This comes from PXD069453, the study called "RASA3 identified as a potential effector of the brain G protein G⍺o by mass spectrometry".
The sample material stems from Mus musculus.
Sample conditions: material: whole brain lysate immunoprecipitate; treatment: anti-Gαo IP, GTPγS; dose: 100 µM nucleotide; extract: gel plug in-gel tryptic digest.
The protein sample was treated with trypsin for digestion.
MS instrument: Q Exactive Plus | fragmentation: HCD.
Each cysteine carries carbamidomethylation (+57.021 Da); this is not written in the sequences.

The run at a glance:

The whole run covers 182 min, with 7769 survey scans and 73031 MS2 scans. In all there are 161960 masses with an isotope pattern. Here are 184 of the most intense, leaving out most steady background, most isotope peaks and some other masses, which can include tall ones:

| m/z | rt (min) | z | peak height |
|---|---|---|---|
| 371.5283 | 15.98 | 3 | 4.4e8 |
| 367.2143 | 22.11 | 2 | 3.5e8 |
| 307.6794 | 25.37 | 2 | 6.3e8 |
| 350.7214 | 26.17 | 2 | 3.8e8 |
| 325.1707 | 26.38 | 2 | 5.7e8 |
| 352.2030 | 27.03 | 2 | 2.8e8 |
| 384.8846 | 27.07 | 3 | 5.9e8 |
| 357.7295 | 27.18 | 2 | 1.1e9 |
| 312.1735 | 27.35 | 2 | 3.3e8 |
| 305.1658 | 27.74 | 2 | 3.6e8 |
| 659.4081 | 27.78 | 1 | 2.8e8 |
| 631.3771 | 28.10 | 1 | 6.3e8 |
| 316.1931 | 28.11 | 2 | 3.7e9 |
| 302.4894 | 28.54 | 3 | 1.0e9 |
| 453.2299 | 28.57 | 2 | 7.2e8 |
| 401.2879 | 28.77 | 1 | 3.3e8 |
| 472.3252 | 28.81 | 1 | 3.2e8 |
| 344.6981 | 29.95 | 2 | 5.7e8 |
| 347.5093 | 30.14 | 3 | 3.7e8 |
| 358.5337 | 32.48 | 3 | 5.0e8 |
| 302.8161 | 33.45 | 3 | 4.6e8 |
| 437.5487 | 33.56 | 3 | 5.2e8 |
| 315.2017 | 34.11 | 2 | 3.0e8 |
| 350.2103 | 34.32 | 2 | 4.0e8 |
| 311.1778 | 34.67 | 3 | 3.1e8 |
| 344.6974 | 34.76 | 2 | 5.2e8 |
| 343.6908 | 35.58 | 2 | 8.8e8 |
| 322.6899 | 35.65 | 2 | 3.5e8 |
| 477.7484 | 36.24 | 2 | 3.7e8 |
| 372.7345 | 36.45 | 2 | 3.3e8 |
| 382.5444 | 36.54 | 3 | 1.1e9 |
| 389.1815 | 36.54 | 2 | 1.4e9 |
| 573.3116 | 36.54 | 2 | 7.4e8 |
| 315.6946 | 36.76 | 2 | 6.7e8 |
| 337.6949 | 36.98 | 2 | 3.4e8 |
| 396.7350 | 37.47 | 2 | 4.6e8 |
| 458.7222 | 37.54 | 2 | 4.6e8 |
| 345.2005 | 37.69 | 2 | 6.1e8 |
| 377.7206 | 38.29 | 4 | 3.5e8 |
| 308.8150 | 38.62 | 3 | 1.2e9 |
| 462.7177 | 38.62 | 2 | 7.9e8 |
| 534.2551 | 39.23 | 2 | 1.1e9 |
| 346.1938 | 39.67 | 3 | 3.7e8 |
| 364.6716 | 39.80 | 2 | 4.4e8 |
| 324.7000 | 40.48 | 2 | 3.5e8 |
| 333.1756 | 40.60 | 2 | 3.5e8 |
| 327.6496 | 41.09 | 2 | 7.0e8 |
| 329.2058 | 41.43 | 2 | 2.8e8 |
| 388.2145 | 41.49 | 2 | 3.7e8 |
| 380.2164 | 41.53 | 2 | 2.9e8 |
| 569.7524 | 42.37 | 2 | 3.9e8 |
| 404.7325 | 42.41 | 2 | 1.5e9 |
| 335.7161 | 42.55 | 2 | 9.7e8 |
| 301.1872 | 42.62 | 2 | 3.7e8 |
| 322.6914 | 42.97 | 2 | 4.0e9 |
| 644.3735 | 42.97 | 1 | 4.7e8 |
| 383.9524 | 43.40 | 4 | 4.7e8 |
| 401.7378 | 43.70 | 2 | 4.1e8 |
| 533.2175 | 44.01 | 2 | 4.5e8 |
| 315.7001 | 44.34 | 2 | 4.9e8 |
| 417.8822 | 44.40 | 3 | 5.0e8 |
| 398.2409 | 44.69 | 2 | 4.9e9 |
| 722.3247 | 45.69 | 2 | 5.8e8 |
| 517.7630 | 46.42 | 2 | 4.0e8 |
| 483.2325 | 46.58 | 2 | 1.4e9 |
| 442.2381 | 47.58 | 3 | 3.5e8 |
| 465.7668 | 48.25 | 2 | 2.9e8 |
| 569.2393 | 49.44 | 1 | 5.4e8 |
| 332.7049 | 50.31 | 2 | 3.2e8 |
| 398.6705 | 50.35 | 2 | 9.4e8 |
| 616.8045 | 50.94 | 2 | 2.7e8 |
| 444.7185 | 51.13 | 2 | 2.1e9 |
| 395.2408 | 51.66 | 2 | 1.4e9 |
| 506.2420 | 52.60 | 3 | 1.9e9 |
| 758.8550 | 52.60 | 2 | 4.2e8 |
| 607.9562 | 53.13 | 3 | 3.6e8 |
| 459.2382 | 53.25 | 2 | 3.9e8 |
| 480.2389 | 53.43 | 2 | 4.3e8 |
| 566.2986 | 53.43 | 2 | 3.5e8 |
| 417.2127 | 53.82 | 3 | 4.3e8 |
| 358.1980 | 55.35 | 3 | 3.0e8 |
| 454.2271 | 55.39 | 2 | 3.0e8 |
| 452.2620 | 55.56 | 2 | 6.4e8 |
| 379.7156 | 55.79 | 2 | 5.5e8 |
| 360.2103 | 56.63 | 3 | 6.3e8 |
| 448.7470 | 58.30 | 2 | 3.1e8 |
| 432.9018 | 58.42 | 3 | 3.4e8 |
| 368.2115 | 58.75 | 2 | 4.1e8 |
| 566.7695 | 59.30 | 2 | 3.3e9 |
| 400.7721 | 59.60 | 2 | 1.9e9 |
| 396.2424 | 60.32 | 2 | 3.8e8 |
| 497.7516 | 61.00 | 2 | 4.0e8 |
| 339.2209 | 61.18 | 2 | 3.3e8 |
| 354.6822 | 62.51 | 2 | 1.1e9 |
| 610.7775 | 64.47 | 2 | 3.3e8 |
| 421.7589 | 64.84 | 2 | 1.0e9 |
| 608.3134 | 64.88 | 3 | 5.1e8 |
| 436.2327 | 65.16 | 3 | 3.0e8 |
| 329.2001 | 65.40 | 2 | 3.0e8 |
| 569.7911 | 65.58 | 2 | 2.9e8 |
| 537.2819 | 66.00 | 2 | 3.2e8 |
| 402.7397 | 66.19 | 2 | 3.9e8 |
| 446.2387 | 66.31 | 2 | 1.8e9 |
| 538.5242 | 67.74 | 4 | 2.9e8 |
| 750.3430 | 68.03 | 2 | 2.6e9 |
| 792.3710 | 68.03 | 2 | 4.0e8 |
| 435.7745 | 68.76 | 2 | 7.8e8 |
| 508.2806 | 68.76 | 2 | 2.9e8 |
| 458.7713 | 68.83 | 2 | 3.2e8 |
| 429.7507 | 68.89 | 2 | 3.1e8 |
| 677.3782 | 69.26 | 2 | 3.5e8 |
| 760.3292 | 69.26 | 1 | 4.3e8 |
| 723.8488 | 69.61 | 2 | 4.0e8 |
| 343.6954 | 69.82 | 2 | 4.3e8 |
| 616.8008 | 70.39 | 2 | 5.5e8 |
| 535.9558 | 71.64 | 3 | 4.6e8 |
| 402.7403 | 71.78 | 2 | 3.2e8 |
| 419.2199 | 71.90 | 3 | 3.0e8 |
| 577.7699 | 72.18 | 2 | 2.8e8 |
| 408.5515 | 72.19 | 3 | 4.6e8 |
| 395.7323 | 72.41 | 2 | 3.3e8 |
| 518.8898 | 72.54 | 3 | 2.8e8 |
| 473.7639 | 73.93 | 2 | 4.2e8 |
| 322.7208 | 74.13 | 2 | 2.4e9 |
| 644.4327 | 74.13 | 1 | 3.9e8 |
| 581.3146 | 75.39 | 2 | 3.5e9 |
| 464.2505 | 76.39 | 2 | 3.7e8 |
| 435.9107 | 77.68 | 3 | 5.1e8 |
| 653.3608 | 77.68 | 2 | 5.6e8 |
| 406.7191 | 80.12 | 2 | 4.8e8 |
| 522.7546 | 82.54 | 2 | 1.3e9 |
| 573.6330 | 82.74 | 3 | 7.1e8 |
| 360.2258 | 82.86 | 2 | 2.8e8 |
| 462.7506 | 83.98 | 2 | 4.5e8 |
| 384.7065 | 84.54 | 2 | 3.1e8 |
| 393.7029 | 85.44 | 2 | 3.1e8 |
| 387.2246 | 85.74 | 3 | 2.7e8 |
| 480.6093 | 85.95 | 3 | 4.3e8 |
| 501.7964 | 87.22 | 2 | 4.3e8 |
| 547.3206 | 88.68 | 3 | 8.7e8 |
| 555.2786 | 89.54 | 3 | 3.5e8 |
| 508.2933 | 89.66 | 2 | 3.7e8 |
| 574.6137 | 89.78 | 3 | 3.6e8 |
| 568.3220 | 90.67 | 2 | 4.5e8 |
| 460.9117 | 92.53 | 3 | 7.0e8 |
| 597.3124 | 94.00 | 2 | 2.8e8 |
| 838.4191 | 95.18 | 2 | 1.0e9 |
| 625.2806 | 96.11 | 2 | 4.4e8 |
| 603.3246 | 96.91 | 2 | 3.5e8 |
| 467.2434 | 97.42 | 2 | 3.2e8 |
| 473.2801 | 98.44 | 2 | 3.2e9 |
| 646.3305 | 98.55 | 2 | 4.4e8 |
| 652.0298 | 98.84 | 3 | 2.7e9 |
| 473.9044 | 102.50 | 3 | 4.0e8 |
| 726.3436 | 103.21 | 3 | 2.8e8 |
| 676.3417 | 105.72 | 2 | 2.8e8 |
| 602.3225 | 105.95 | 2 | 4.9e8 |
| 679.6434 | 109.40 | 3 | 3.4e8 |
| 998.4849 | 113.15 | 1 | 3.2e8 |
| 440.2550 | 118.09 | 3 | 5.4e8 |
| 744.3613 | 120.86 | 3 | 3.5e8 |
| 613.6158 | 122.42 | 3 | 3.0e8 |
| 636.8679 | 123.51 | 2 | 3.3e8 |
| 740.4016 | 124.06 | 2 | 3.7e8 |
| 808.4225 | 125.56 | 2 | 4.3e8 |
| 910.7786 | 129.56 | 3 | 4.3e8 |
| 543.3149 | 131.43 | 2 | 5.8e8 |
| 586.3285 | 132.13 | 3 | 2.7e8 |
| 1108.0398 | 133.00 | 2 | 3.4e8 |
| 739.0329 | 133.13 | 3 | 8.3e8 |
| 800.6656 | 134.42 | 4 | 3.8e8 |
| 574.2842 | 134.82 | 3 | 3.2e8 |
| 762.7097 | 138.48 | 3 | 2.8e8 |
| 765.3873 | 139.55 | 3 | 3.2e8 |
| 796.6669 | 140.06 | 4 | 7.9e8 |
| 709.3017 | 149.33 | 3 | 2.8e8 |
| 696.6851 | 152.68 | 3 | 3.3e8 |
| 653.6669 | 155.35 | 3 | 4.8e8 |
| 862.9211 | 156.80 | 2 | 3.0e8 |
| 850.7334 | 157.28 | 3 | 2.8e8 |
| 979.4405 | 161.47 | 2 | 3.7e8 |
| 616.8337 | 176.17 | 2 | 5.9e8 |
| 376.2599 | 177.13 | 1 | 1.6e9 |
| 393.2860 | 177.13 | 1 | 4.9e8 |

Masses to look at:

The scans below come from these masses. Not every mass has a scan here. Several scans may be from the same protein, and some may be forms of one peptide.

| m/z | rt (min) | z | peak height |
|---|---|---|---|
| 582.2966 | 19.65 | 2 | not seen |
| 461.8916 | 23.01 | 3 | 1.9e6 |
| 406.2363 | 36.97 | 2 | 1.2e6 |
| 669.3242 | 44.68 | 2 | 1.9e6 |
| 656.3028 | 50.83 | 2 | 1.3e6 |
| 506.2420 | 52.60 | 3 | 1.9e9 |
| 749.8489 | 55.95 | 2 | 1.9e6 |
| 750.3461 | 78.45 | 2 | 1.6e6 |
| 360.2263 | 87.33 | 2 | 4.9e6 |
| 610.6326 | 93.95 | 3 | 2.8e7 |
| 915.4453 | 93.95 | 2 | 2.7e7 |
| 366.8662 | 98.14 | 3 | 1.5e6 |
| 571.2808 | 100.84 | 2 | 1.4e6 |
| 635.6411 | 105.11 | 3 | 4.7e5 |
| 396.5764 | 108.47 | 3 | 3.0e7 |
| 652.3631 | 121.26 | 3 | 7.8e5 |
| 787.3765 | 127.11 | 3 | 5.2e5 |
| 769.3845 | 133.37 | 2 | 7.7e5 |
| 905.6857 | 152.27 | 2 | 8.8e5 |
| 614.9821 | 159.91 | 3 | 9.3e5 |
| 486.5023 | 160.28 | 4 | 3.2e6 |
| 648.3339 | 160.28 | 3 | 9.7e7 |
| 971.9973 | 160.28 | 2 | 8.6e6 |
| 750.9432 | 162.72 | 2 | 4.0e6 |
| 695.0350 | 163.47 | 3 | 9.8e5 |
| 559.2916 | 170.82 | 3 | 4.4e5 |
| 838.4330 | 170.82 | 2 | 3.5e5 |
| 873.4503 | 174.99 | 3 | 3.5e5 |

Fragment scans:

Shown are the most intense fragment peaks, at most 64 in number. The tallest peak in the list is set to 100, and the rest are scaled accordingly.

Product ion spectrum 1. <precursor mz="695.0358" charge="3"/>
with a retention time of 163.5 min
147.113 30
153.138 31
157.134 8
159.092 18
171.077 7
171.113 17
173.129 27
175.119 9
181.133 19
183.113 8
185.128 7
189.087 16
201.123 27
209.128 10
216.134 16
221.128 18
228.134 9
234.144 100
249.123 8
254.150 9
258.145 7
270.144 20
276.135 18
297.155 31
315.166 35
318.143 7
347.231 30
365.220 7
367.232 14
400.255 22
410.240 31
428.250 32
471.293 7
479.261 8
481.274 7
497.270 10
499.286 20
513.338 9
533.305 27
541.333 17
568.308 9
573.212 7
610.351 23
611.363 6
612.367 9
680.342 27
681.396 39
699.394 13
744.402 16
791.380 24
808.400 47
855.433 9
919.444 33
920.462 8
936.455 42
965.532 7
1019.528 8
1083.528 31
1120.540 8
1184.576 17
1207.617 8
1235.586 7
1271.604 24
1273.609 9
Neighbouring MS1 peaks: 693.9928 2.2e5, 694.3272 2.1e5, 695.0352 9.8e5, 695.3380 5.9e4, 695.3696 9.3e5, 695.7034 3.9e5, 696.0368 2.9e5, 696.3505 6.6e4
Peak annotations:
mz,ion
147.113,y1
234.144,y2
347.231,y3
533.305,y4
680.342,y5
808.400,y6
936.455,y7
1083.528,y8
1184.576,y9
1271.604,y10
171.113,b2
228.134,b3
315.166,b4
428.250,b5
541.333,b6
612.367,b7
216.134,y2-H2O
744.402,y6-CH4SO
791.380,y6-NH3
1019.528,y8-CH4SO
297.155,b4-H2O
410.240,b5-H2O
681.396,b8-H2O
400.255,a5
513.338,a6
157.134,int LA-CO
171.077,int ST-H2O
173.129,int SI-CO
183.113,int SI-H2O
185.128,int LA
189.087,int ST
201.123,int SI
221.128,int TF-CO
249.123,int TF
258.145,int GSI
276.135,int FQ
159.092,imm. W
Top hit: IGGSILASLSTFQQM(+15.99)WISK
ID confidence: high
Other candidates: none
Source protein: Actin, cytoplasmic 1 (Actb, P60710) (or a close relative)

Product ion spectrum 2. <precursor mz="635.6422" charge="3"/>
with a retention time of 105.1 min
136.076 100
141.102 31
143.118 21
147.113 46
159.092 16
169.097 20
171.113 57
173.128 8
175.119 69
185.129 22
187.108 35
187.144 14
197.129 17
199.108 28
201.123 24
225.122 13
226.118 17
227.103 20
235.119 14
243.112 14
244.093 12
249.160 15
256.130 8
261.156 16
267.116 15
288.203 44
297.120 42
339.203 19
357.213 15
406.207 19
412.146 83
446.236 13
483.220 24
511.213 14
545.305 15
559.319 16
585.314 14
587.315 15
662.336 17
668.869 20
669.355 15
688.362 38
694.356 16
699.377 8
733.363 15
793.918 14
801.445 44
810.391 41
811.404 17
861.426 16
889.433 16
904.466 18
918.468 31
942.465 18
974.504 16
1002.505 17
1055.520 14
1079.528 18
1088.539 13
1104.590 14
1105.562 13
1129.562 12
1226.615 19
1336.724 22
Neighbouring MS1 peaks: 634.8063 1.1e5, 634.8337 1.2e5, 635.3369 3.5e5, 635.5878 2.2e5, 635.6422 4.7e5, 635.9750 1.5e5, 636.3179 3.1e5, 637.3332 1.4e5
Peak annotations:
mz,ion
147.113,y1
261.156,y2
918.468,y8
1129.562,y10
1226.615,y11
662.336,y12^2
297.120,b3
412.146,b4
511.213,b5
483.220,a5
Top hit: (-17.03)-QGQDVAPPPNPGDQIFNK
ID confidence: very high
Other candidates: none
Source protein: Microtubule-associated protein RP/EB family member 3 (Mapre3, Q6PER3)

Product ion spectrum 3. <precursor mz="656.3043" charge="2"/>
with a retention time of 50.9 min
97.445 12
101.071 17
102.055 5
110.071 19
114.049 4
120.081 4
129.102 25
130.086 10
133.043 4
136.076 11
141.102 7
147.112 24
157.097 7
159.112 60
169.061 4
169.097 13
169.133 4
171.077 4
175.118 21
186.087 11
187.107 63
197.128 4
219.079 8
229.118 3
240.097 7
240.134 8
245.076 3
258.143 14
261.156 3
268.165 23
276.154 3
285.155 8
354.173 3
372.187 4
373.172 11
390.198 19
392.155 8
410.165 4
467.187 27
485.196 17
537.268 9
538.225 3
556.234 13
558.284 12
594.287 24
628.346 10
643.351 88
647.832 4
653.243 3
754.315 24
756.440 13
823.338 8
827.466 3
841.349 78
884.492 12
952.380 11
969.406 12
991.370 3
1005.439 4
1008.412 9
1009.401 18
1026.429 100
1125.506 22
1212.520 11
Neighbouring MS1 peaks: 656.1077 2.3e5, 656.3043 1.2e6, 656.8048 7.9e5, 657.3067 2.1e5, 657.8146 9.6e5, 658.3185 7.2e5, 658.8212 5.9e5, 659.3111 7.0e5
Peak annotations:
mz,ion
147.112,y1
276.154,y2
390.198,y3
537.268,y4
594.287,y5
754.315,y6
841.349,y7
969.406,y8
1026.429,y9
1125.506,y10
1212.520,y11
187.107,b2
558.284,b6
129.102,y1-H2O
130.086,y1-NH3
258.143,y2-H2O
372.187,y3-H2O
373.172,y3-NH3
823.338,y7-H2O
952.380,y8-NH3
1008.412,y9-H2O
1009.401,y9-NH3
169.097,b2-H2O
268.165,b3-H2O
159.112,a2
157.097,int VG
186.087,int GQ
285.155,int VGQ
101.071,imm. Q
102.055,imm. E
120.081,imm. F
133.043,imm. C(cam)
Top hit: VSVGQSCGFNEK
ID confidence: very high
Other candidates: none
Source protein: Protein cordon-bleu (Cobl, Q5NBX1)

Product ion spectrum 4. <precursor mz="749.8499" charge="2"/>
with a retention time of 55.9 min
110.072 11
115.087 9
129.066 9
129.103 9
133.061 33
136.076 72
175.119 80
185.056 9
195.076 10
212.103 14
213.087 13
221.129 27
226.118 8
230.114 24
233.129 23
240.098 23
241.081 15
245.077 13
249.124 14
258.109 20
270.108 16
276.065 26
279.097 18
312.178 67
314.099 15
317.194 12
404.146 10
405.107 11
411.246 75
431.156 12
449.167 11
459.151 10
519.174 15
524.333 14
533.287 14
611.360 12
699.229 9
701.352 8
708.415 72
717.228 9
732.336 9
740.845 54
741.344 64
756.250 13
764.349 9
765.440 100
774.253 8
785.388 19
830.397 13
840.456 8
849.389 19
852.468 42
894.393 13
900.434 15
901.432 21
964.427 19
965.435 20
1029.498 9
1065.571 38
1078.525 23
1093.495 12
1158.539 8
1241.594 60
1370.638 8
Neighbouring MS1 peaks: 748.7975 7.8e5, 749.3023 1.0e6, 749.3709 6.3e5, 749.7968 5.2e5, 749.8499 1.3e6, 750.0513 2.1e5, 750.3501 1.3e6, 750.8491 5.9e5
Peak annotations:
mz,ion
175.119,y1
312.178,y2
411.246,y3
524.333,y4
611.360,y5
708.415,y6
765.440,y7
852.468,y8
1078.525,y10
1241.594,y11
1370.638,y12
258.109,b2
240.098,b2-H2O
241.081,b2-NH3
404.146,b3-NH3
519.174,b4-NH3
717.228,b6-NH3
774.253,b7-NH3
230.114,a2
740.845,parent-H2O^2
741.344,parent-NH3^2
279.097,int YD
314.099,int DE(-18.01)S
110.072,imm. H
136.076,imm. Y
Top hit: QEYDE(-18.01)SGPSIVHR
ID confidence: moderate
Other candidates: QEYD(-18.01)ESGPSIVHR (very low)
Localization is not certain.
Source protein: Actin, cytoplasmic 1 (Actb, P60710) (or a close relative)

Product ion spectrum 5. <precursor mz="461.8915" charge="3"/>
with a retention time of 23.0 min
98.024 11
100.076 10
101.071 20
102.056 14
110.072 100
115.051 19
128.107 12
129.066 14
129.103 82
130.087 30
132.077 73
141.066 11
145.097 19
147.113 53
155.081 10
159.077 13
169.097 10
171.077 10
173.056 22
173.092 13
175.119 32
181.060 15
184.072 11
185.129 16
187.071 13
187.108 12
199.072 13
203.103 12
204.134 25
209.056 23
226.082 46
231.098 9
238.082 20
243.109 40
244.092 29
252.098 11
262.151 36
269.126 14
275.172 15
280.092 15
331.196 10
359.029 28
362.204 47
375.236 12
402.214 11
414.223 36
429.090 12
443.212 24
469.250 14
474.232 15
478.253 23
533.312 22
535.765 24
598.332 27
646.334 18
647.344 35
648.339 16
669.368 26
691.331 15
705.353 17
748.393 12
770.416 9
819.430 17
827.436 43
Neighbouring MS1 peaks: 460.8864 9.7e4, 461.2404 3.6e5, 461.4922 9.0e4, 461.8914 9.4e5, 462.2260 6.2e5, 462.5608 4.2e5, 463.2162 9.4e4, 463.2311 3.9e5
Peak annotations:
mz,ion
147.113,y1
204.134,y2
275.172,y3
362.204,y4
598.332,y6
669.368,y7
770.416,y8
827.436,y9
414.223,y9^2
478.253,y11^2
535.765,y12^2
243.109,b2
129.103,y1-H2O
130.087,y1-NH3
187.108,y2-NH3
173.092,y4-NH3^2
469.250,y11-H2O^2
226.082,b2-NH3
244.092,int ADG
101.071,imm. Q
110.072,imm. H
Top hit: NQADGAGTAHVSAGK
ID confidence: very high
Other candidates: none
Source protein: Sickle tail protein (Skt, A2AQ25)

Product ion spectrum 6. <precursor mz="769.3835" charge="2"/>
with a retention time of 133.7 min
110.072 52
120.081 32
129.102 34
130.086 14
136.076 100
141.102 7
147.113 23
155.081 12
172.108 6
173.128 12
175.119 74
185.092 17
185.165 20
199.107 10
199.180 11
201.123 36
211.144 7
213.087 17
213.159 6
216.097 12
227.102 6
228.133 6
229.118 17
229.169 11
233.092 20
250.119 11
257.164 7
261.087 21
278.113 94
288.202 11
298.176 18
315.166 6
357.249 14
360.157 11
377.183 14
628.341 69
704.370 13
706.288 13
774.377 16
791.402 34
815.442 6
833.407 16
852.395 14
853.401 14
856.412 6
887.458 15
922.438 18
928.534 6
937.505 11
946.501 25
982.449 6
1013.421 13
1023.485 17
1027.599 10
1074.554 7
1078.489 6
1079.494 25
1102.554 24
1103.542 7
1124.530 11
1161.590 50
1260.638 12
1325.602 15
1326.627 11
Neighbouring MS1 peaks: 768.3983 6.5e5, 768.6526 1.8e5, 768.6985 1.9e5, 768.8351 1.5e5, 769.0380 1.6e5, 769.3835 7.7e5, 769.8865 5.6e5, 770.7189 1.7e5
Peak annotations: none made
Top hit: no reliable match

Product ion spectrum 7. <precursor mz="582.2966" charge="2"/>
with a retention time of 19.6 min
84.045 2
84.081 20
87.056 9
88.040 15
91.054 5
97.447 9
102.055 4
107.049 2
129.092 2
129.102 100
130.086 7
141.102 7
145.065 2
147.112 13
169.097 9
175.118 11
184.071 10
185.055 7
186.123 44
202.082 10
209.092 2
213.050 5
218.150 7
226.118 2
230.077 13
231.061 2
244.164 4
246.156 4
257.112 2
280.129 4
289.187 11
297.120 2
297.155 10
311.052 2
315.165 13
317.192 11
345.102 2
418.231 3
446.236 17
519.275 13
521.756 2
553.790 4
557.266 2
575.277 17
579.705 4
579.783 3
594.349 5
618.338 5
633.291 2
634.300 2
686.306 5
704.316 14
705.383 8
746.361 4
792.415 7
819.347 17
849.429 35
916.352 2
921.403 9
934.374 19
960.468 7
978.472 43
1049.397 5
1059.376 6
Peak annotations:
mz,ion
147.112,y1
218.150,y2
289.187,y3
418.231,y4
519.275,y5
618.338,y6
705.383,y7
792.415,y8
849.429,y9
978.472,y10
553.790,y11^2
186.123,b2
315.165,b3
746.361,b8
129.102,y1-H2O
130.086,y1-NH3
960.468,y10-H2O
169.097,b2-NH3
297.155,b3-H2O
84.045,imm. E-H2O
84.081,imm. K-NH3
102.055,imm. E
Top hit: GKEGSSVTEAAK
ID confidence: very high
Other candidates: none
Source protein: Band 4.1-like protein 3 (Epb41l3, Q9WV92)

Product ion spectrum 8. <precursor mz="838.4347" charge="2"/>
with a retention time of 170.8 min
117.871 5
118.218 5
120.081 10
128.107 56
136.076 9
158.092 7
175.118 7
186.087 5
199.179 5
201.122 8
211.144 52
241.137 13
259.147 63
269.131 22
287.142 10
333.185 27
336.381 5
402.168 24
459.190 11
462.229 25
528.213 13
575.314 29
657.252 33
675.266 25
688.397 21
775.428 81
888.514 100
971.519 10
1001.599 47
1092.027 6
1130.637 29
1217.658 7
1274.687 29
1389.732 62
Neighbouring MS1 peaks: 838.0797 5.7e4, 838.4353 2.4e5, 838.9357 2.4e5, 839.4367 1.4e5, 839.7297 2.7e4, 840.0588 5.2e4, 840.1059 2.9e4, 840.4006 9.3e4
Peak annotations:
mz,ion
175.118,y1
333.185,y3
462.229,y4
575.314,y5
688.397,y6
775.428,y7
888.514,y8
1001.599,y9
1130.637,y10
1217.658,y11
1274.687,y12
1389.732,y13
287.142,b2
402.168,b3
459.190,b4
675.266,b6
158.092,y1-NH3
269.131,b2-H2O
528.213,b5-H2O
657.252,b6-H2O
259.147,a2
201.122,int LS
Top hit: (+26.02)-LM(+15.99)DGSEILSLLESAR
ID confidence: high
Other candidates: none
Source protein: Band 4.1-like protein 3 (Epb41l3, Q9WV92)

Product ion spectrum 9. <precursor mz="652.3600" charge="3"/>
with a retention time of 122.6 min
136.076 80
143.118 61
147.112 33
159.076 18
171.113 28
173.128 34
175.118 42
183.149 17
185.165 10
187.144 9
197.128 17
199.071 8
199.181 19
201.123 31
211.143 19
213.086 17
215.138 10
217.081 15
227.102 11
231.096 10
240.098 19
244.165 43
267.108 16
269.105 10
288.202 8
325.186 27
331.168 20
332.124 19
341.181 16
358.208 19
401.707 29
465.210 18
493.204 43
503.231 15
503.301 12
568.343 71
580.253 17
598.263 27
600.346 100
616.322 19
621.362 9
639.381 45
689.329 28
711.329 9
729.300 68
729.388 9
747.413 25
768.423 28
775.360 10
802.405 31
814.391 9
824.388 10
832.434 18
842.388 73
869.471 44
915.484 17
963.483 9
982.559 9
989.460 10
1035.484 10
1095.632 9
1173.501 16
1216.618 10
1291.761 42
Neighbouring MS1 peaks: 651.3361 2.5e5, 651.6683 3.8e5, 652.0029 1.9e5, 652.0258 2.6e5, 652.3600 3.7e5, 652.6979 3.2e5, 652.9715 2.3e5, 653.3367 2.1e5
Peak annotations: none made
Top hit: not identified

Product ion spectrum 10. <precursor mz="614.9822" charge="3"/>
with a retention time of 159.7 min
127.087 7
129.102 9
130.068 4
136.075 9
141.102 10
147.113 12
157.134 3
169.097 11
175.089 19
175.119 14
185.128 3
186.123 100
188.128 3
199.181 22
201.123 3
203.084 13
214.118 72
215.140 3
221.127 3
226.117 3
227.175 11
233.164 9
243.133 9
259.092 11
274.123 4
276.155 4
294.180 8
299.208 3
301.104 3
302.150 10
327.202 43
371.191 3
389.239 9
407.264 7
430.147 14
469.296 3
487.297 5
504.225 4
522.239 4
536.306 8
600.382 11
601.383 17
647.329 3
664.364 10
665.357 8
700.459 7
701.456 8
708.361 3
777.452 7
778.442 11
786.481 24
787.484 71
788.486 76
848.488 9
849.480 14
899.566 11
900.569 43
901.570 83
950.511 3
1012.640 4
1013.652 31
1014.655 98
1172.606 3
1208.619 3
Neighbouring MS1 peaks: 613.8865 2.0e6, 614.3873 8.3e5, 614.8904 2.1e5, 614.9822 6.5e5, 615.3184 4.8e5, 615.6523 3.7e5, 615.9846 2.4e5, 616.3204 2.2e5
Peak annotations:
mz,ion
147.113,y1
294.180,y2
407.264,y3
536.306,y4
664.364,y5
777.452,y6
848.488,y7
1208.619,y11
203.084,b2
274.123,b3
522.239,b5
129.102,y1-H2O
504.225,b5-H2O
175.089,a2
Top hit: MAATFIGN(+0.98)STAIQELFK
ID confidence: low
Other candidates: MAATFIGNSTAIQ(+0.98)ELFK (very low)
Localization is not certain.
Source protein: Tubulin beta-4A chain (Tubb4a, Q9D6F9)

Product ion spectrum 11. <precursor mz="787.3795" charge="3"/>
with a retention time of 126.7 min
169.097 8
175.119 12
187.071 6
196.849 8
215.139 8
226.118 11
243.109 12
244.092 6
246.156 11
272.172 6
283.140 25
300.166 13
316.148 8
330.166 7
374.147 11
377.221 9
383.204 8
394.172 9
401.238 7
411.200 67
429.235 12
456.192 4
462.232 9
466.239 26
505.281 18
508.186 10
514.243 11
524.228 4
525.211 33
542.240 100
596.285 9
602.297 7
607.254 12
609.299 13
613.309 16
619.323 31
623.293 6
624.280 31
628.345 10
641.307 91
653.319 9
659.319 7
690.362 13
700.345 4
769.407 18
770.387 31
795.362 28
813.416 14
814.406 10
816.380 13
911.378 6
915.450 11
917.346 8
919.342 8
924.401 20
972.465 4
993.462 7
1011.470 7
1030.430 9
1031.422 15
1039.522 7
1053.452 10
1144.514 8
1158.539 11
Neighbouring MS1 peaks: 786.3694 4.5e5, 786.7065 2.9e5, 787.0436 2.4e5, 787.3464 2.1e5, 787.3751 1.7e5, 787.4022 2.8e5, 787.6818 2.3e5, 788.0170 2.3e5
Peak annotations: none made
Top hit: no confident match

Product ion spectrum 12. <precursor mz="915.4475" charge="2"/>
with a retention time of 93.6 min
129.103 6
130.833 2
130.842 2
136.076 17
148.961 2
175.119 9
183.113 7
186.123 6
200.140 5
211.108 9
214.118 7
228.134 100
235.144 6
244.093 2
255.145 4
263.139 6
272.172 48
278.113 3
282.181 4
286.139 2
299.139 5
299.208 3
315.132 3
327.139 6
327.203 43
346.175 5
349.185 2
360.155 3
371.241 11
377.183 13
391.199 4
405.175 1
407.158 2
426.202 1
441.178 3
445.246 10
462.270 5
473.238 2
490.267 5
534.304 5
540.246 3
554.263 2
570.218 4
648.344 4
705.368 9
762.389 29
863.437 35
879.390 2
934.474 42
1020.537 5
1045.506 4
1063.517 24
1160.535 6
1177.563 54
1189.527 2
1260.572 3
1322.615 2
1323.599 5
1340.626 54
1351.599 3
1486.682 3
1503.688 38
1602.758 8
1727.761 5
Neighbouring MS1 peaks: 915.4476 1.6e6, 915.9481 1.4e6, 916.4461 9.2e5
Peak annotations:
mz,ion
175.119,y1
272.172,y2
371.241,y3
534.304,y4
648.344,y5
705.368,y6
762.389,y7
863.437,y8
934.474,y9
1063.517,y10
1177.563,y11
1340.626,y12
1503.688,y13
1602.758,y14
228.134,b2
327.203,b3
490.267,b4
255.145,y2-NH3
1045.506,y10-H2O
1160.535,y11-NH3
1322.615,y12-H2O
1323.599,y12-NH3
211.108,b2-NH3
473.238,b4-NH3
879.390,b7-NH3
200.140,a2
299.208,a3
462.270,a4
186.123,int NV-CO
214.118,int NV
235.144,int VY-CO
244.093,int NE
263.139,int VY
278.113,int YN
315.132,int NEA
377.183,int NVY
407.158,int YNE
426.202,int VYY
441.178,int YYN
540.246,int NVYY
570.218,int YYNE
136.076,imm. Y
Top hit: INVYYNEATGGNYVPR
ID confidence: very high
Other candidates: none
Source protein: Tubulin beta-4A chain (Tubb4a, Q9D6F9)

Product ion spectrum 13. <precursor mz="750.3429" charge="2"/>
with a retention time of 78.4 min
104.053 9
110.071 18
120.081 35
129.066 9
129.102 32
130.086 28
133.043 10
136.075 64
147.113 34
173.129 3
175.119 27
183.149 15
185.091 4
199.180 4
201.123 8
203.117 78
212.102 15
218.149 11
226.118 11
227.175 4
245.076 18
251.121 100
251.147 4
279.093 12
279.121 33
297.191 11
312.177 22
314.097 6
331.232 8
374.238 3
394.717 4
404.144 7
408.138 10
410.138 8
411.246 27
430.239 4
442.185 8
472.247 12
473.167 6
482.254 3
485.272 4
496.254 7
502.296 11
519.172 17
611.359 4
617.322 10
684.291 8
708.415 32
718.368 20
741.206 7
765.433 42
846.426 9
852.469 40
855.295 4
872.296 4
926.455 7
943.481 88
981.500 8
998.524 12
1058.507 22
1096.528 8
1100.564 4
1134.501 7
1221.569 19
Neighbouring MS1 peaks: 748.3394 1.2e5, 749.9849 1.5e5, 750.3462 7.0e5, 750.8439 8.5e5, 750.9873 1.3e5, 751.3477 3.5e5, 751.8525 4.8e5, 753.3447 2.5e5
Peak annotations:
mz,ion
147.113,y1
374.238,y3
502.296,y4
617.322,y5
718.368,y6
846.426,y7
943.481,y8
472.247,y8^2
1058.507,y9
1221.569,y10
129.102,y1-H2O
130.086,y1-NH3
485.272,y4-NH3
926.455,y8-NH3
251.121,a2
226.118,int PQ
410.138,int MYD
684.291,int PQTDQN
104.053,imm. M
120.081,imm. F
136.075,imm. Y
Top hit: FMYDPQTDQNIK
ID confidence: high
Other candidates: none
Source protein: Ubiquitin carboxyl-terminal hydrolase 7 (Usp7, Q6A4J8)

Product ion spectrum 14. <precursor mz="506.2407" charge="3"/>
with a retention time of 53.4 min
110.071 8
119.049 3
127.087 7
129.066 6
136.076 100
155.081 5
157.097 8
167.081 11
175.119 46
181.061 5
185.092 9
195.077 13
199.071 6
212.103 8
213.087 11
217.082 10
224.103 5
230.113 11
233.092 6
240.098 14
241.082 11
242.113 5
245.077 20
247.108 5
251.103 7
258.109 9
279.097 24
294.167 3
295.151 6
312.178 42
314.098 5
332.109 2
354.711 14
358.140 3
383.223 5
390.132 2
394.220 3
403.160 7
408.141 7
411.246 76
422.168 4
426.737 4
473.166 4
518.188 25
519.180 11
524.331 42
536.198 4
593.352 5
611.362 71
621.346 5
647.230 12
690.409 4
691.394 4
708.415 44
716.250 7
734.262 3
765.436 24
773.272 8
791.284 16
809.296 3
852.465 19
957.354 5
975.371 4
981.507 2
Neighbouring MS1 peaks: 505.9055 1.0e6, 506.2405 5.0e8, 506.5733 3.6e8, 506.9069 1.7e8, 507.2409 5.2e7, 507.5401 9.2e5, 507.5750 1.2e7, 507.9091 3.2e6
Peak annotations:
mz,ion
175.119,y1
312.178,y2
411.246,y3
524.331,y4
611.362,y5
708.415,y6
354.711,y6^2
765.436,y7
383.223,y7^2
852.465,y8
426.737,y8^2
981.507,y9
258.109,b2
536.198,b4
809.296,b7
294.167,y2-H2O
295.151,y2-NH3
394.220,y3-NH3
593.352,y5-H2O
690.409,y6-H2O
691.394,y6-NH3
240.098,b2-H2O
241.082,b2-NH3
403.160,b3-H2O
518.188,b4-H2O
647.230,b5-H2O
734.262,b6-H2O
791.284,b7-H2O
975.371,b9-H2O
230.113,a2
127.087,int GP-CO
155.081,int GP
157.097,int PS-CO
167.081,int PS-H2O
185.092,int PS
199.071,int ES-H2O
217.082,int ES
224.103,int SGP-H2O
242.113,int SGP
245.077,int DE
251.103,int YD-CO
279.097,int YD
314.098,int DES-H2O
332.109,int DES
390.132,int EYD-H2O
408.141,int EYD
110.071,imm. H
136.076,imm. Y
Top hit: QEYDESGPSIVHR
ID confidence: very high
Other candidates: none
Source protein: Actin, cytoplasmic 1 (Actb, P60710) (or a close relative)

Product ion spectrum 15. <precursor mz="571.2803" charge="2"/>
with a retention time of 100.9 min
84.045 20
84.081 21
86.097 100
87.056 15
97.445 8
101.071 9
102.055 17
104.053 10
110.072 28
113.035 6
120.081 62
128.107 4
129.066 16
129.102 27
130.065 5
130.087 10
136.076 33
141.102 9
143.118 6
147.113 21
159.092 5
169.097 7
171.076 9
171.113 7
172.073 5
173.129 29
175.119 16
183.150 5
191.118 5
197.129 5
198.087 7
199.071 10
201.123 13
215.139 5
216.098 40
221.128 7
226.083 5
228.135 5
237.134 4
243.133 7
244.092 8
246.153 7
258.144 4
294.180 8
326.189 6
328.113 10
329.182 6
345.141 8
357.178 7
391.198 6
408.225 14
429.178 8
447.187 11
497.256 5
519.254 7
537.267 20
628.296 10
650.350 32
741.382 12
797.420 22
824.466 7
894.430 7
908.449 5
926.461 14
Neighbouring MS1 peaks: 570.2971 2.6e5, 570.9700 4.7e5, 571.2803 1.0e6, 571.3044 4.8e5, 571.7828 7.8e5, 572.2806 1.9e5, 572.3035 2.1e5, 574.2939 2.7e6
Peak annotations:
mz,ion
147.113,y1
294.180,y2
408.225,y3
537.267,y4
650.350,y5
797.420,y6
926.461,y7
216.098,b2
345.141,b3
129.102,y1-H2O
130.087,y1-NH3
391.198,y3-NH3
519.254,y4-H2O
908.449,y7-H2O
198.087,b2-H2O
199.071,b2-NH3
328.113,b3-NH3
215.139,int LE-CO
226.083,int NE-H2O
243.133,int LE
244.092,int NE
357.178,int LEN
84.045,imm. E-H2O
84.081,imm. K-NH3
86.097,imm. L/I
87.056,imm. N
102.055,imm. E
120.081,imm. F
Top hit: TNEFLENFK
ID confidence: very high
Other candidates: none
Source protein: Protein NipSnap homolog 3B (Nipsnap3b, Q9CQE1)

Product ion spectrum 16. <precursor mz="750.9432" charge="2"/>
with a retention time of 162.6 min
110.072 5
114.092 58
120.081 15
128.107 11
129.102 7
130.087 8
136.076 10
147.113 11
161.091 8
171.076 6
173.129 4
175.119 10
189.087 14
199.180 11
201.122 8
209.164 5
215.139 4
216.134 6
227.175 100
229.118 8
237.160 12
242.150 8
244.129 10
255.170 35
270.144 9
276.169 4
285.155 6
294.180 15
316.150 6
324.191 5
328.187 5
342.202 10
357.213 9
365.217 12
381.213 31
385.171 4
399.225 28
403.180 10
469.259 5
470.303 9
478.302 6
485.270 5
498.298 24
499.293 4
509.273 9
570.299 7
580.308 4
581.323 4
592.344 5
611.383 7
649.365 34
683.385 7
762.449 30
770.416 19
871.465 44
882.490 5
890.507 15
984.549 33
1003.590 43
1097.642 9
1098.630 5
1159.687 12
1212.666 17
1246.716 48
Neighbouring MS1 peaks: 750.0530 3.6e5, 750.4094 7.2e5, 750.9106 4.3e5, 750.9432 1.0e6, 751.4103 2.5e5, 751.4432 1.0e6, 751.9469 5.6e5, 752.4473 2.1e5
Peak annotations: none made
Top hit: not identified

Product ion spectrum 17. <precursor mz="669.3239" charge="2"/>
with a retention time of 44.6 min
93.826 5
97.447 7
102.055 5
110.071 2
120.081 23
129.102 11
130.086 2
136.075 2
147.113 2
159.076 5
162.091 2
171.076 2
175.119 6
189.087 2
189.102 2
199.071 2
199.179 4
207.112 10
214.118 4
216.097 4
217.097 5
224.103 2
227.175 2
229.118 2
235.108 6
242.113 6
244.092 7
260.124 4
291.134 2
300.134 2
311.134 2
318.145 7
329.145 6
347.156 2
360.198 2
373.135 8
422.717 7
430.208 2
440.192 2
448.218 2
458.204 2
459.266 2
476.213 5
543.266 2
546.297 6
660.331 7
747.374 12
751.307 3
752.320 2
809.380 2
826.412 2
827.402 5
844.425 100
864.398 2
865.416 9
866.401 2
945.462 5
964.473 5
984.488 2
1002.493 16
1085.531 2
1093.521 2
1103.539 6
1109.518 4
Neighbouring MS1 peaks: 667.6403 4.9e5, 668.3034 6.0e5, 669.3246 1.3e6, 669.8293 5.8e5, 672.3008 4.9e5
Peak annotations:
mz,ion
175.119,y1
360.198,y3
459.266,y4
546.297,y5
747.374,y7
844.425,y8
422.717,y8^2
945.462,y9
1002.493,y10
1103.539,y11
235.108,b2
826.412,y8-H2O
827.402,y8-NH3
984.488,y10-H2O
1085.531,y11-H2O
543.266,y11-H2O^2
217.097,b2-H2O
318.145,b3-H2O
476.213,b5-H2O
207.112,a2
159.076,int TG
171.076,int ST-H2O
189.087,int ST
214.118,int VN
242.113,int TGT-H2O
260.124,int TGT
347.156,int STGT
120.081,imm. F
Top hit: FSTGTPSNSVNAR
ID confidence: very high
Other candidates: none
Source protein: Protein cordon-bleu (Cobl, Q5NBX1)

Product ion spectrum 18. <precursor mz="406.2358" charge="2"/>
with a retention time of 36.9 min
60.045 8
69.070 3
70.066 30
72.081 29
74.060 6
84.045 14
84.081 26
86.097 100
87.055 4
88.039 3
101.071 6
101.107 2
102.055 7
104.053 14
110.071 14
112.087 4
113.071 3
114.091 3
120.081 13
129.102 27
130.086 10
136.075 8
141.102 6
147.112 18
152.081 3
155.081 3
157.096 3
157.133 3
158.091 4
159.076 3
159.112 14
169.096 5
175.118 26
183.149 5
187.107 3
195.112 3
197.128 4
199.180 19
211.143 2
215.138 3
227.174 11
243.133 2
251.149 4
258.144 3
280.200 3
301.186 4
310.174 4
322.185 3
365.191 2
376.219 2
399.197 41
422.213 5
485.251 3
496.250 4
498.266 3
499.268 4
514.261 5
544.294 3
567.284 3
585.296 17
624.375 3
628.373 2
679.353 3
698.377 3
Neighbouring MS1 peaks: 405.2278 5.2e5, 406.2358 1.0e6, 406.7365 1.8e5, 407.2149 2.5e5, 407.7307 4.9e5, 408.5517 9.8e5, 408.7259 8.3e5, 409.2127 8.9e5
Peak annotations:
mz,ion
175.118,y1
514.261,y4
585.296,y5
698.377,y6
227.174,b2
158.091,y1-NH3
399.197,y3-H2O
496.250,y4-H2O
567.284,y5-H2O
280.200,b3-H2O
199.180,a2
141.102,int AP-CO
169.096,int AP
70.066,imm. P
84.045,imm. E-H2O
86.097,imm. L/I
102.055,imm. E
112.087,imm. R-NH3
Top hit: IIAPP(+15.99)ER
ID confidence: very low
Other candidates: IIAP(+15.99)PER (very low)
Localization is not certain.
Source protein: Actin, cytoplasmic 1 (Actb, P60710) (or a close relative), if the peptide is right

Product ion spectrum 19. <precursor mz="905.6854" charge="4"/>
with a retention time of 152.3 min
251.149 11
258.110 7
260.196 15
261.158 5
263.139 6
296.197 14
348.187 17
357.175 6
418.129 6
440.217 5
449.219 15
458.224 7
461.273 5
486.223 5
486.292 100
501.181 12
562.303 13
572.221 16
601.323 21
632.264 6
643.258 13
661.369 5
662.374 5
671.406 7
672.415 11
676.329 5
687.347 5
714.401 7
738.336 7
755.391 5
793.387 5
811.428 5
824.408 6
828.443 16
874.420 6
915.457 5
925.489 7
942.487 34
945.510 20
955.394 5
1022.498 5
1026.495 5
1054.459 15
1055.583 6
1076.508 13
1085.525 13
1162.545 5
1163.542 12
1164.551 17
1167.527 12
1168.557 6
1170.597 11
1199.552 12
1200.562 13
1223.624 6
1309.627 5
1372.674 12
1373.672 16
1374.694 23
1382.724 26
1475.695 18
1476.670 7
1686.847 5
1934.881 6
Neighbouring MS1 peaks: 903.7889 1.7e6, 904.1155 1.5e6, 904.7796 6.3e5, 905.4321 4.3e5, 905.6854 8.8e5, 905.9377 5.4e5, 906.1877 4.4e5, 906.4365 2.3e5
Peak annotations:
mz,ion
260.196,y2
486.292,y4
601.323,y5
714.401,y6
828.443,y7
942.487,y8
1055.583,y9
1170.597,y10
1374.694,y12
1686.847,y15
357.175,b4
458.224,b5
1475.695,b14
811.428,y7-NH3
440.217,b5-H2O
738.336,b8-H2O
632.264,int PNTGFD
Top hit: ADIGTPSNFQHIGHVGWDPNTGFDLNNLDPELK as its M+1 isotope
ID confidence: moderate
Other candidates: ADIGTPSNFQ(+0.98)HIGHVGWDPNTGFDLNNLDPELK (very low); ADIGTPSNFQHIGHVGWDPN(+0.98)TGFDLNNLDPELK (very low)
Source protein: Actin nucleation-promoting factor WASL (Wasl, Q91YD9)

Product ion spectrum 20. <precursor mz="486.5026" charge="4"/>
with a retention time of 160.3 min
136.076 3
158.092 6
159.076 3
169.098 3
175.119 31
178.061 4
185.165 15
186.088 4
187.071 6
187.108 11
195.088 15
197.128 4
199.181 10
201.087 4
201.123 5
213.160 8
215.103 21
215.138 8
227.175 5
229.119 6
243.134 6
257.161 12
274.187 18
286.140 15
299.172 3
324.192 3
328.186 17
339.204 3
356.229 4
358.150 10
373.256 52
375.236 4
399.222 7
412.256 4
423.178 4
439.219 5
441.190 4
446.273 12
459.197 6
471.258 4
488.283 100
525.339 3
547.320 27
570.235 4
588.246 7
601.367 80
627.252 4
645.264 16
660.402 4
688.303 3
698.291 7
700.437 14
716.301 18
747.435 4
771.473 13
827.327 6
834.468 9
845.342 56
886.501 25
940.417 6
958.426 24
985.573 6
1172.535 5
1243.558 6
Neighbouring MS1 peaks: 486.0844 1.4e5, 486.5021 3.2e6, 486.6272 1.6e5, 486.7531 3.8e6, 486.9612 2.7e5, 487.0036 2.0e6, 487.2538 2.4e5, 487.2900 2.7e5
Peak annotations:
mz,ion
175.119,y1
274.187,y2
373.256,y3
488.283,y4
601.367,y5
700.437,y6
771.473,y7
886.501,y8
985.573,y9
195.088,b2
358.150,b3
459.197,b4
588.246,b5
645.264,b6
716.301,b7
845.342,b8
423.178,b8^2
958.426,b9
1243.558,b12
158.092,y1-NH3
257.161,y2-NH3
356.229,y3-NH3
471.258,y4-NH3
441.190,b4-H2O
570.235,b5-H2O
627.252,b6-H2O
698.291,b7-H2O
827.327,b8-H2O
940.417,b9-H2O
688.303,a7
159.076,int EG-CO
185.165,int LV-CO
187.071,int EG
187.108,int VD-CO
201.087,int AE
201.123,int LD-CO
213.160,int LV
215.103,int VD
215.138,int EL-CO
229.119,int LD
243.134,int EL
286.140,int VDA
328.186,int LVD
399.222,int LVDA
136.076,imm. Y
Top hit: GHYTEGAELVDAVLDVVR
ID confidence: very high
Other candidates: none
Source protein: Tubulin beta-4A chain (Tubb4a, Q9D6F9)
Likely interfering peptide: LIGQIVSSITASLR, charge 3, m/z 486.63; its peaks: b2 227.175, y3 375.236, b4 412.256, y4 446.273, b5 525.339, y5 547.320, y6 660.402, y7 747.435, y8 834.468

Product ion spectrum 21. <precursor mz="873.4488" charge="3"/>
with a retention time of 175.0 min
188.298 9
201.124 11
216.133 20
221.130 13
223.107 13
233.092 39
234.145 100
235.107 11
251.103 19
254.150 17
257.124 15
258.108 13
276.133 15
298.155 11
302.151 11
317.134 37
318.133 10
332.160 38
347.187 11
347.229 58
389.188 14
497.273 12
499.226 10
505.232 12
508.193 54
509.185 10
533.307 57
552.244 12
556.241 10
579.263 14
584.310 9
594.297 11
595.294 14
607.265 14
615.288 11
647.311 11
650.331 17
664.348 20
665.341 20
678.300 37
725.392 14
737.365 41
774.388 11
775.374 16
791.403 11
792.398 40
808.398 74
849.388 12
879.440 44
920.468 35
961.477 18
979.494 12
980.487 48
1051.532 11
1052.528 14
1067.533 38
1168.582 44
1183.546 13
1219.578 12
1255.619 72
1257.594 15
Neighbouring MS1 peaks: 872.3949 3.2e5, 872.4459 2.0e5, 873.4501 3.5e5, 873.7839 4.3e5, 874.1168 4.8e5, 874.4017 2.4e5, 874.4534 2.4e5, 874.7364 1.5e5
Against scan 1, the neutral mass is about 535.24 Da heavier. Recurring here: that scan's y2, y3 and y4.
Peak annotations:
mz,ion
234.145,y2
347.229,y3
533.307,y4
664.348,y5
792.398,y6
920.468,y7
1067.533,y8
1168.582,y9
1255.619,y10
251.103,b2
552.244,b4
979.494,b9
216.133,y2-H2O
774.388,y6-H2O
775.374,y6-NH3
233.092,b2-H2O
332.160,b3-H2O
647.311,b5-H2O
961.477,b9-H2O
223.107,a2
201.124,int SI
257.124,int QQ
276.133,int FQ
302.151,int VW(+15.99)
Top hit: YSVW(+15.99)IGGSILASLSTFQQMWISK
ID confidence: moderate
Other candidates: none
Source protein: Actin, cytoplasmic 1 (Actb, P60710) (or a close relative), if the peptide is right

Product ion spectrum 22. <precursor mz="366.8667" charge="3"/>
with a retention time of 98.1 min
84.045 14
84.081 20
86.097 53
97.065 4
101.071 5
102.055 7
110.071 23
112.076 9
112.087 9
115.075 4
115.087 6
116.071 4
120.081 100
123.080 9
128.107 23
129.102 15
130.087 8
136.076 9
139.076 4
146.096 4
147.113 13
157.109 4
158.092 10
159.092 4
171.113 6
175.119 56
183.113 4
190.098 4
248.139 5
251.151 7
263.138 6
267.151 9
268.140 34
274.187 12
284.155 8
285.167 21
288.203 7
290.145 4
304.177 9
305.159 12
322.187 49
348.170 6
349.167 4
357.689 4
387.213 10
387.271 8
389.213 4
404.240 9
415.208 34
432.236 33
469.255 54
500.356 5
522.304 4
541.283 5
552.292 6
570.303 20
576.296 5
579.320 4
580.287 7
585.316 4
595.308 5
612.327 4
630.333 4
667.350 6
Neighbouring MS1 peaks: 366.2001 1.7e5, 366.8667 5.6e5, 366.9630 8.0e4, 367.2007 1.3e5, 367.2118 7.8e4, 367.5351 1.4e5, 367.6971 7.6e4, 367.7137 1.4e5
Peak annotations:
mz,ion
175.119,y1
322.187,y2
469.255,y3
570.303,y4
667.350,y5
285.167,b2
432.236,b3
630.333,b5
157.109,y1-H2O
158.092,y1-NH3
304.177,y2-H2O
305.159,y2-NH3
552.292,y4-H2O
268.140,b2-NH3
415.208,b3-NH3
612.327,b5-H2O
101.071,a1
404.240,a3
84.045,imm. Q-NH3
112.087,imm. R-NH3
120.081,imm. F
Top hit: QRFPTFFR
ID confidence: very high
Other candidates: none
Source protein: Gamma-aminobutyric acid type B receptor subunit 1 (Gabbr1, Q9WV18)

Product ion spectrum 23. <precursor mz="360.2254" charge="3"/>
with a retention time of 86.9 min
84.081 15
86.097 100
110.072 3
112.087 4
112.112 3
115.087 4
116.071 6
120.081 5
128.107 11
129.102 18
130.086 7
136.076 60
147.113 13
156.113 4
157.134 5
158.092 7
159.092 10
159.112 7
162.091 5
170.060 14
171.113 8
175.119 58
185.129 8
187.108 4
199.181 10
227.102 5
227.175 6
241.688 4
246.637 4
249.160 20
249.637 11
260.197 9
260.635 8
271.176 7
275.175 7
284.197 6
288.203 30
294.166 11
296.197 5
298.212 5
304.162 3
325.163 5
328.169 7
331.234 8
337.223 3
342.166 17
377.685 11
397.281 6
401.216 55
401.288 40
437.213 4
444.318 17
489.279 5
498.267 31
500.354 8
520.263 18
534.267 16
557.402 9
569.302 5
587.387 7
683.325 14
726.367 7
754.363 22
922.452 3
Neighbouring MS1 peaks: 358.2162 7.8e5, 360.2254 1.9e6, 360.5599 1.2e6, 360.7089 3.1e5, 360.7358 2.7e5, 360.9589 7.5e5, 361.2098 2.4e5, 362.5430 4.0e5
Peak annotations:
mz,ion
175.119,y1
304.162,y2
401.216,y3
498.267,y4
249.637,y4^2
569.302,y5
284.197,b2
397.281,b3
158.092,y1-NH3
128.107,a1
298.212,int IIA
84.081,imm. K-NH3
86.097,imm. L/I
112.087,imm. R-NH3
Top hit: (+42.01)-IKIIAPPER
ID confidence: high
Other candidates: none
Source protein: Actin, cytoplasmic 1 (Actb, P60710) (or a close relative)

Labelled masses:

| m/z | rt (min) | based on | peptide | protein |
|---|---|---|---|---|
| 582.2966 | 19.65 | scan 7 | GKEGSSVTEAAK | Epb41l3 |
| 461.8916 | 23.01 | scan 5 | NQADGAGTAHVSAGK | Skt |
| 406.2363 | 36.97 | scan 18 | IIAPP(+15.99)ER (only a guess) | Actb (or a close relative), if the peptide is right |
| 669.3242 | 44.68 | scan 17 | FSTGTPSNSVNAR | Cobl |
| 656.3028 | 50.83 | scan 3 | VSVGQSCGFNEK | Cobl |
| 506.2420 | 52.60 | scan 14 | QEYDESGPSIVHR | Actb (or a close relative) |
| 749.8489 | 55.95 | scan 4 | QEYDE(-18.01)SGPSIVHR (site uncertain) | Actb (or a close relative) |
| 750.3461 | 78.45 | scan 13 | FMYDPQTDQNIK | Usp7 |
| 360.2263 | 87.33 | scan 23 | (+42.01)-IKIIAPPER | Actb (or a close relative) |
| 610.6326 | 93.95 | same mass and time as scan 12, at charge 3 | INVYYNEATGGNYVPR | Tubb4a |
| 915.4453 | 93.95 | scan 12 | INVYYNEATGGNYVPR | Tubb4a |
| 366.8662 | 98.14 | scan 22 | QRFPTFFR | Gabbr1 |
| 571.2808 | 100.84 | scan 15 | TNEFLENFK | Nipsnap3b |
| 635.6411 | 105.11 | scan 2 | (-17.03)-QGQDVAPPPNPGDQIFNK | Mapre3 |
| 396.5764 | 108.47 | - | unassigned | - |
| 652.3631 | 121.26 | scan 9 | unassigned | - |
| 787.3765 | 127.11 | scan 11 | unassigned | - |
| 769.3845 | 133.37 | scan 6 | unassigned | - |
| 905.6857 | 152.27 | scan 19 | ADIGTPSNFQHIGHVGWDPNTGFDLNNLDPELK as its M+1 isotope (modification uncertain) | Wasl |
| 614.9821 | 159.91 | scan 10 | MAATFIGN(+0.98)STAIQELFK (site uncertain) | Tubb4a |
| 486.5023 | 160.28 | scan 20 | GHYTEGAELVDAVLDVVR | Tubb4a |
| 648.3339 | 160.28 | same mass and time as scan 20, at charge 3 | GHYTEGAELVDAVLDVVR | Tubb4a |
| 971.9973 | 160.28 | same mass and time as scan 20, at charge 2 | GHYTEGAELVDAVLDVVR | Tubb4a |
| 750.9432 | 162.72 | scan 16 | unassigned | - |
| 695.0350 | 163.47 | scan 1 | IGGSILASLSTFQQM(+15.99)WISK | Actb (or a close relative) |
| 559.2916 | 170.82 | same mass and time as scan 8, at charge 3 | (+26.02)-LM(+15.99)DGSEILSLLESAR | Epb41l3 |
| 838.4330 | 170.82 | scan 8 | (+26.02)-LM(+15.99)DGSEILSLLESAR | Epb41l3 |
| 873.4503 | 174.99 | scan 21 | YSVW(+15.99)IGGSILASLSTFQQMWISK (uncertain) | Actb (or a close relative), if the peptide is right |

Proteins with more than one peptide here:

- Scans 1, 4, 14 and 23: 3 peptides of Actin, cytoplasmic 1 (Actb, P60710). These scans cover residues 327-335 and 341-372 of its 375 residues. Each could also come from a close relative. Scans 18 and 21 may belong here too.
- Scans 3 and 17: 2 peptides of Protein cordon-bleu (Cobl, Q5NBX1). These scans cover residues 1063-1074 and 1302-1314 of its 1337 residues.
- Scans 7 and 8: 2 peptides of Band 4.1-like protein 3 (Epb41l3, Q9WV92). These scans cover residues 631-645 and 735-746 of its 929 residues.
- Scans 10, 12 and 20: 3 peptides of Tubulin beta-4A chain (Tubb4a, Q9D6F9). These scans cover residues 47-62, 104-121 and 363-379 of its 444 residues.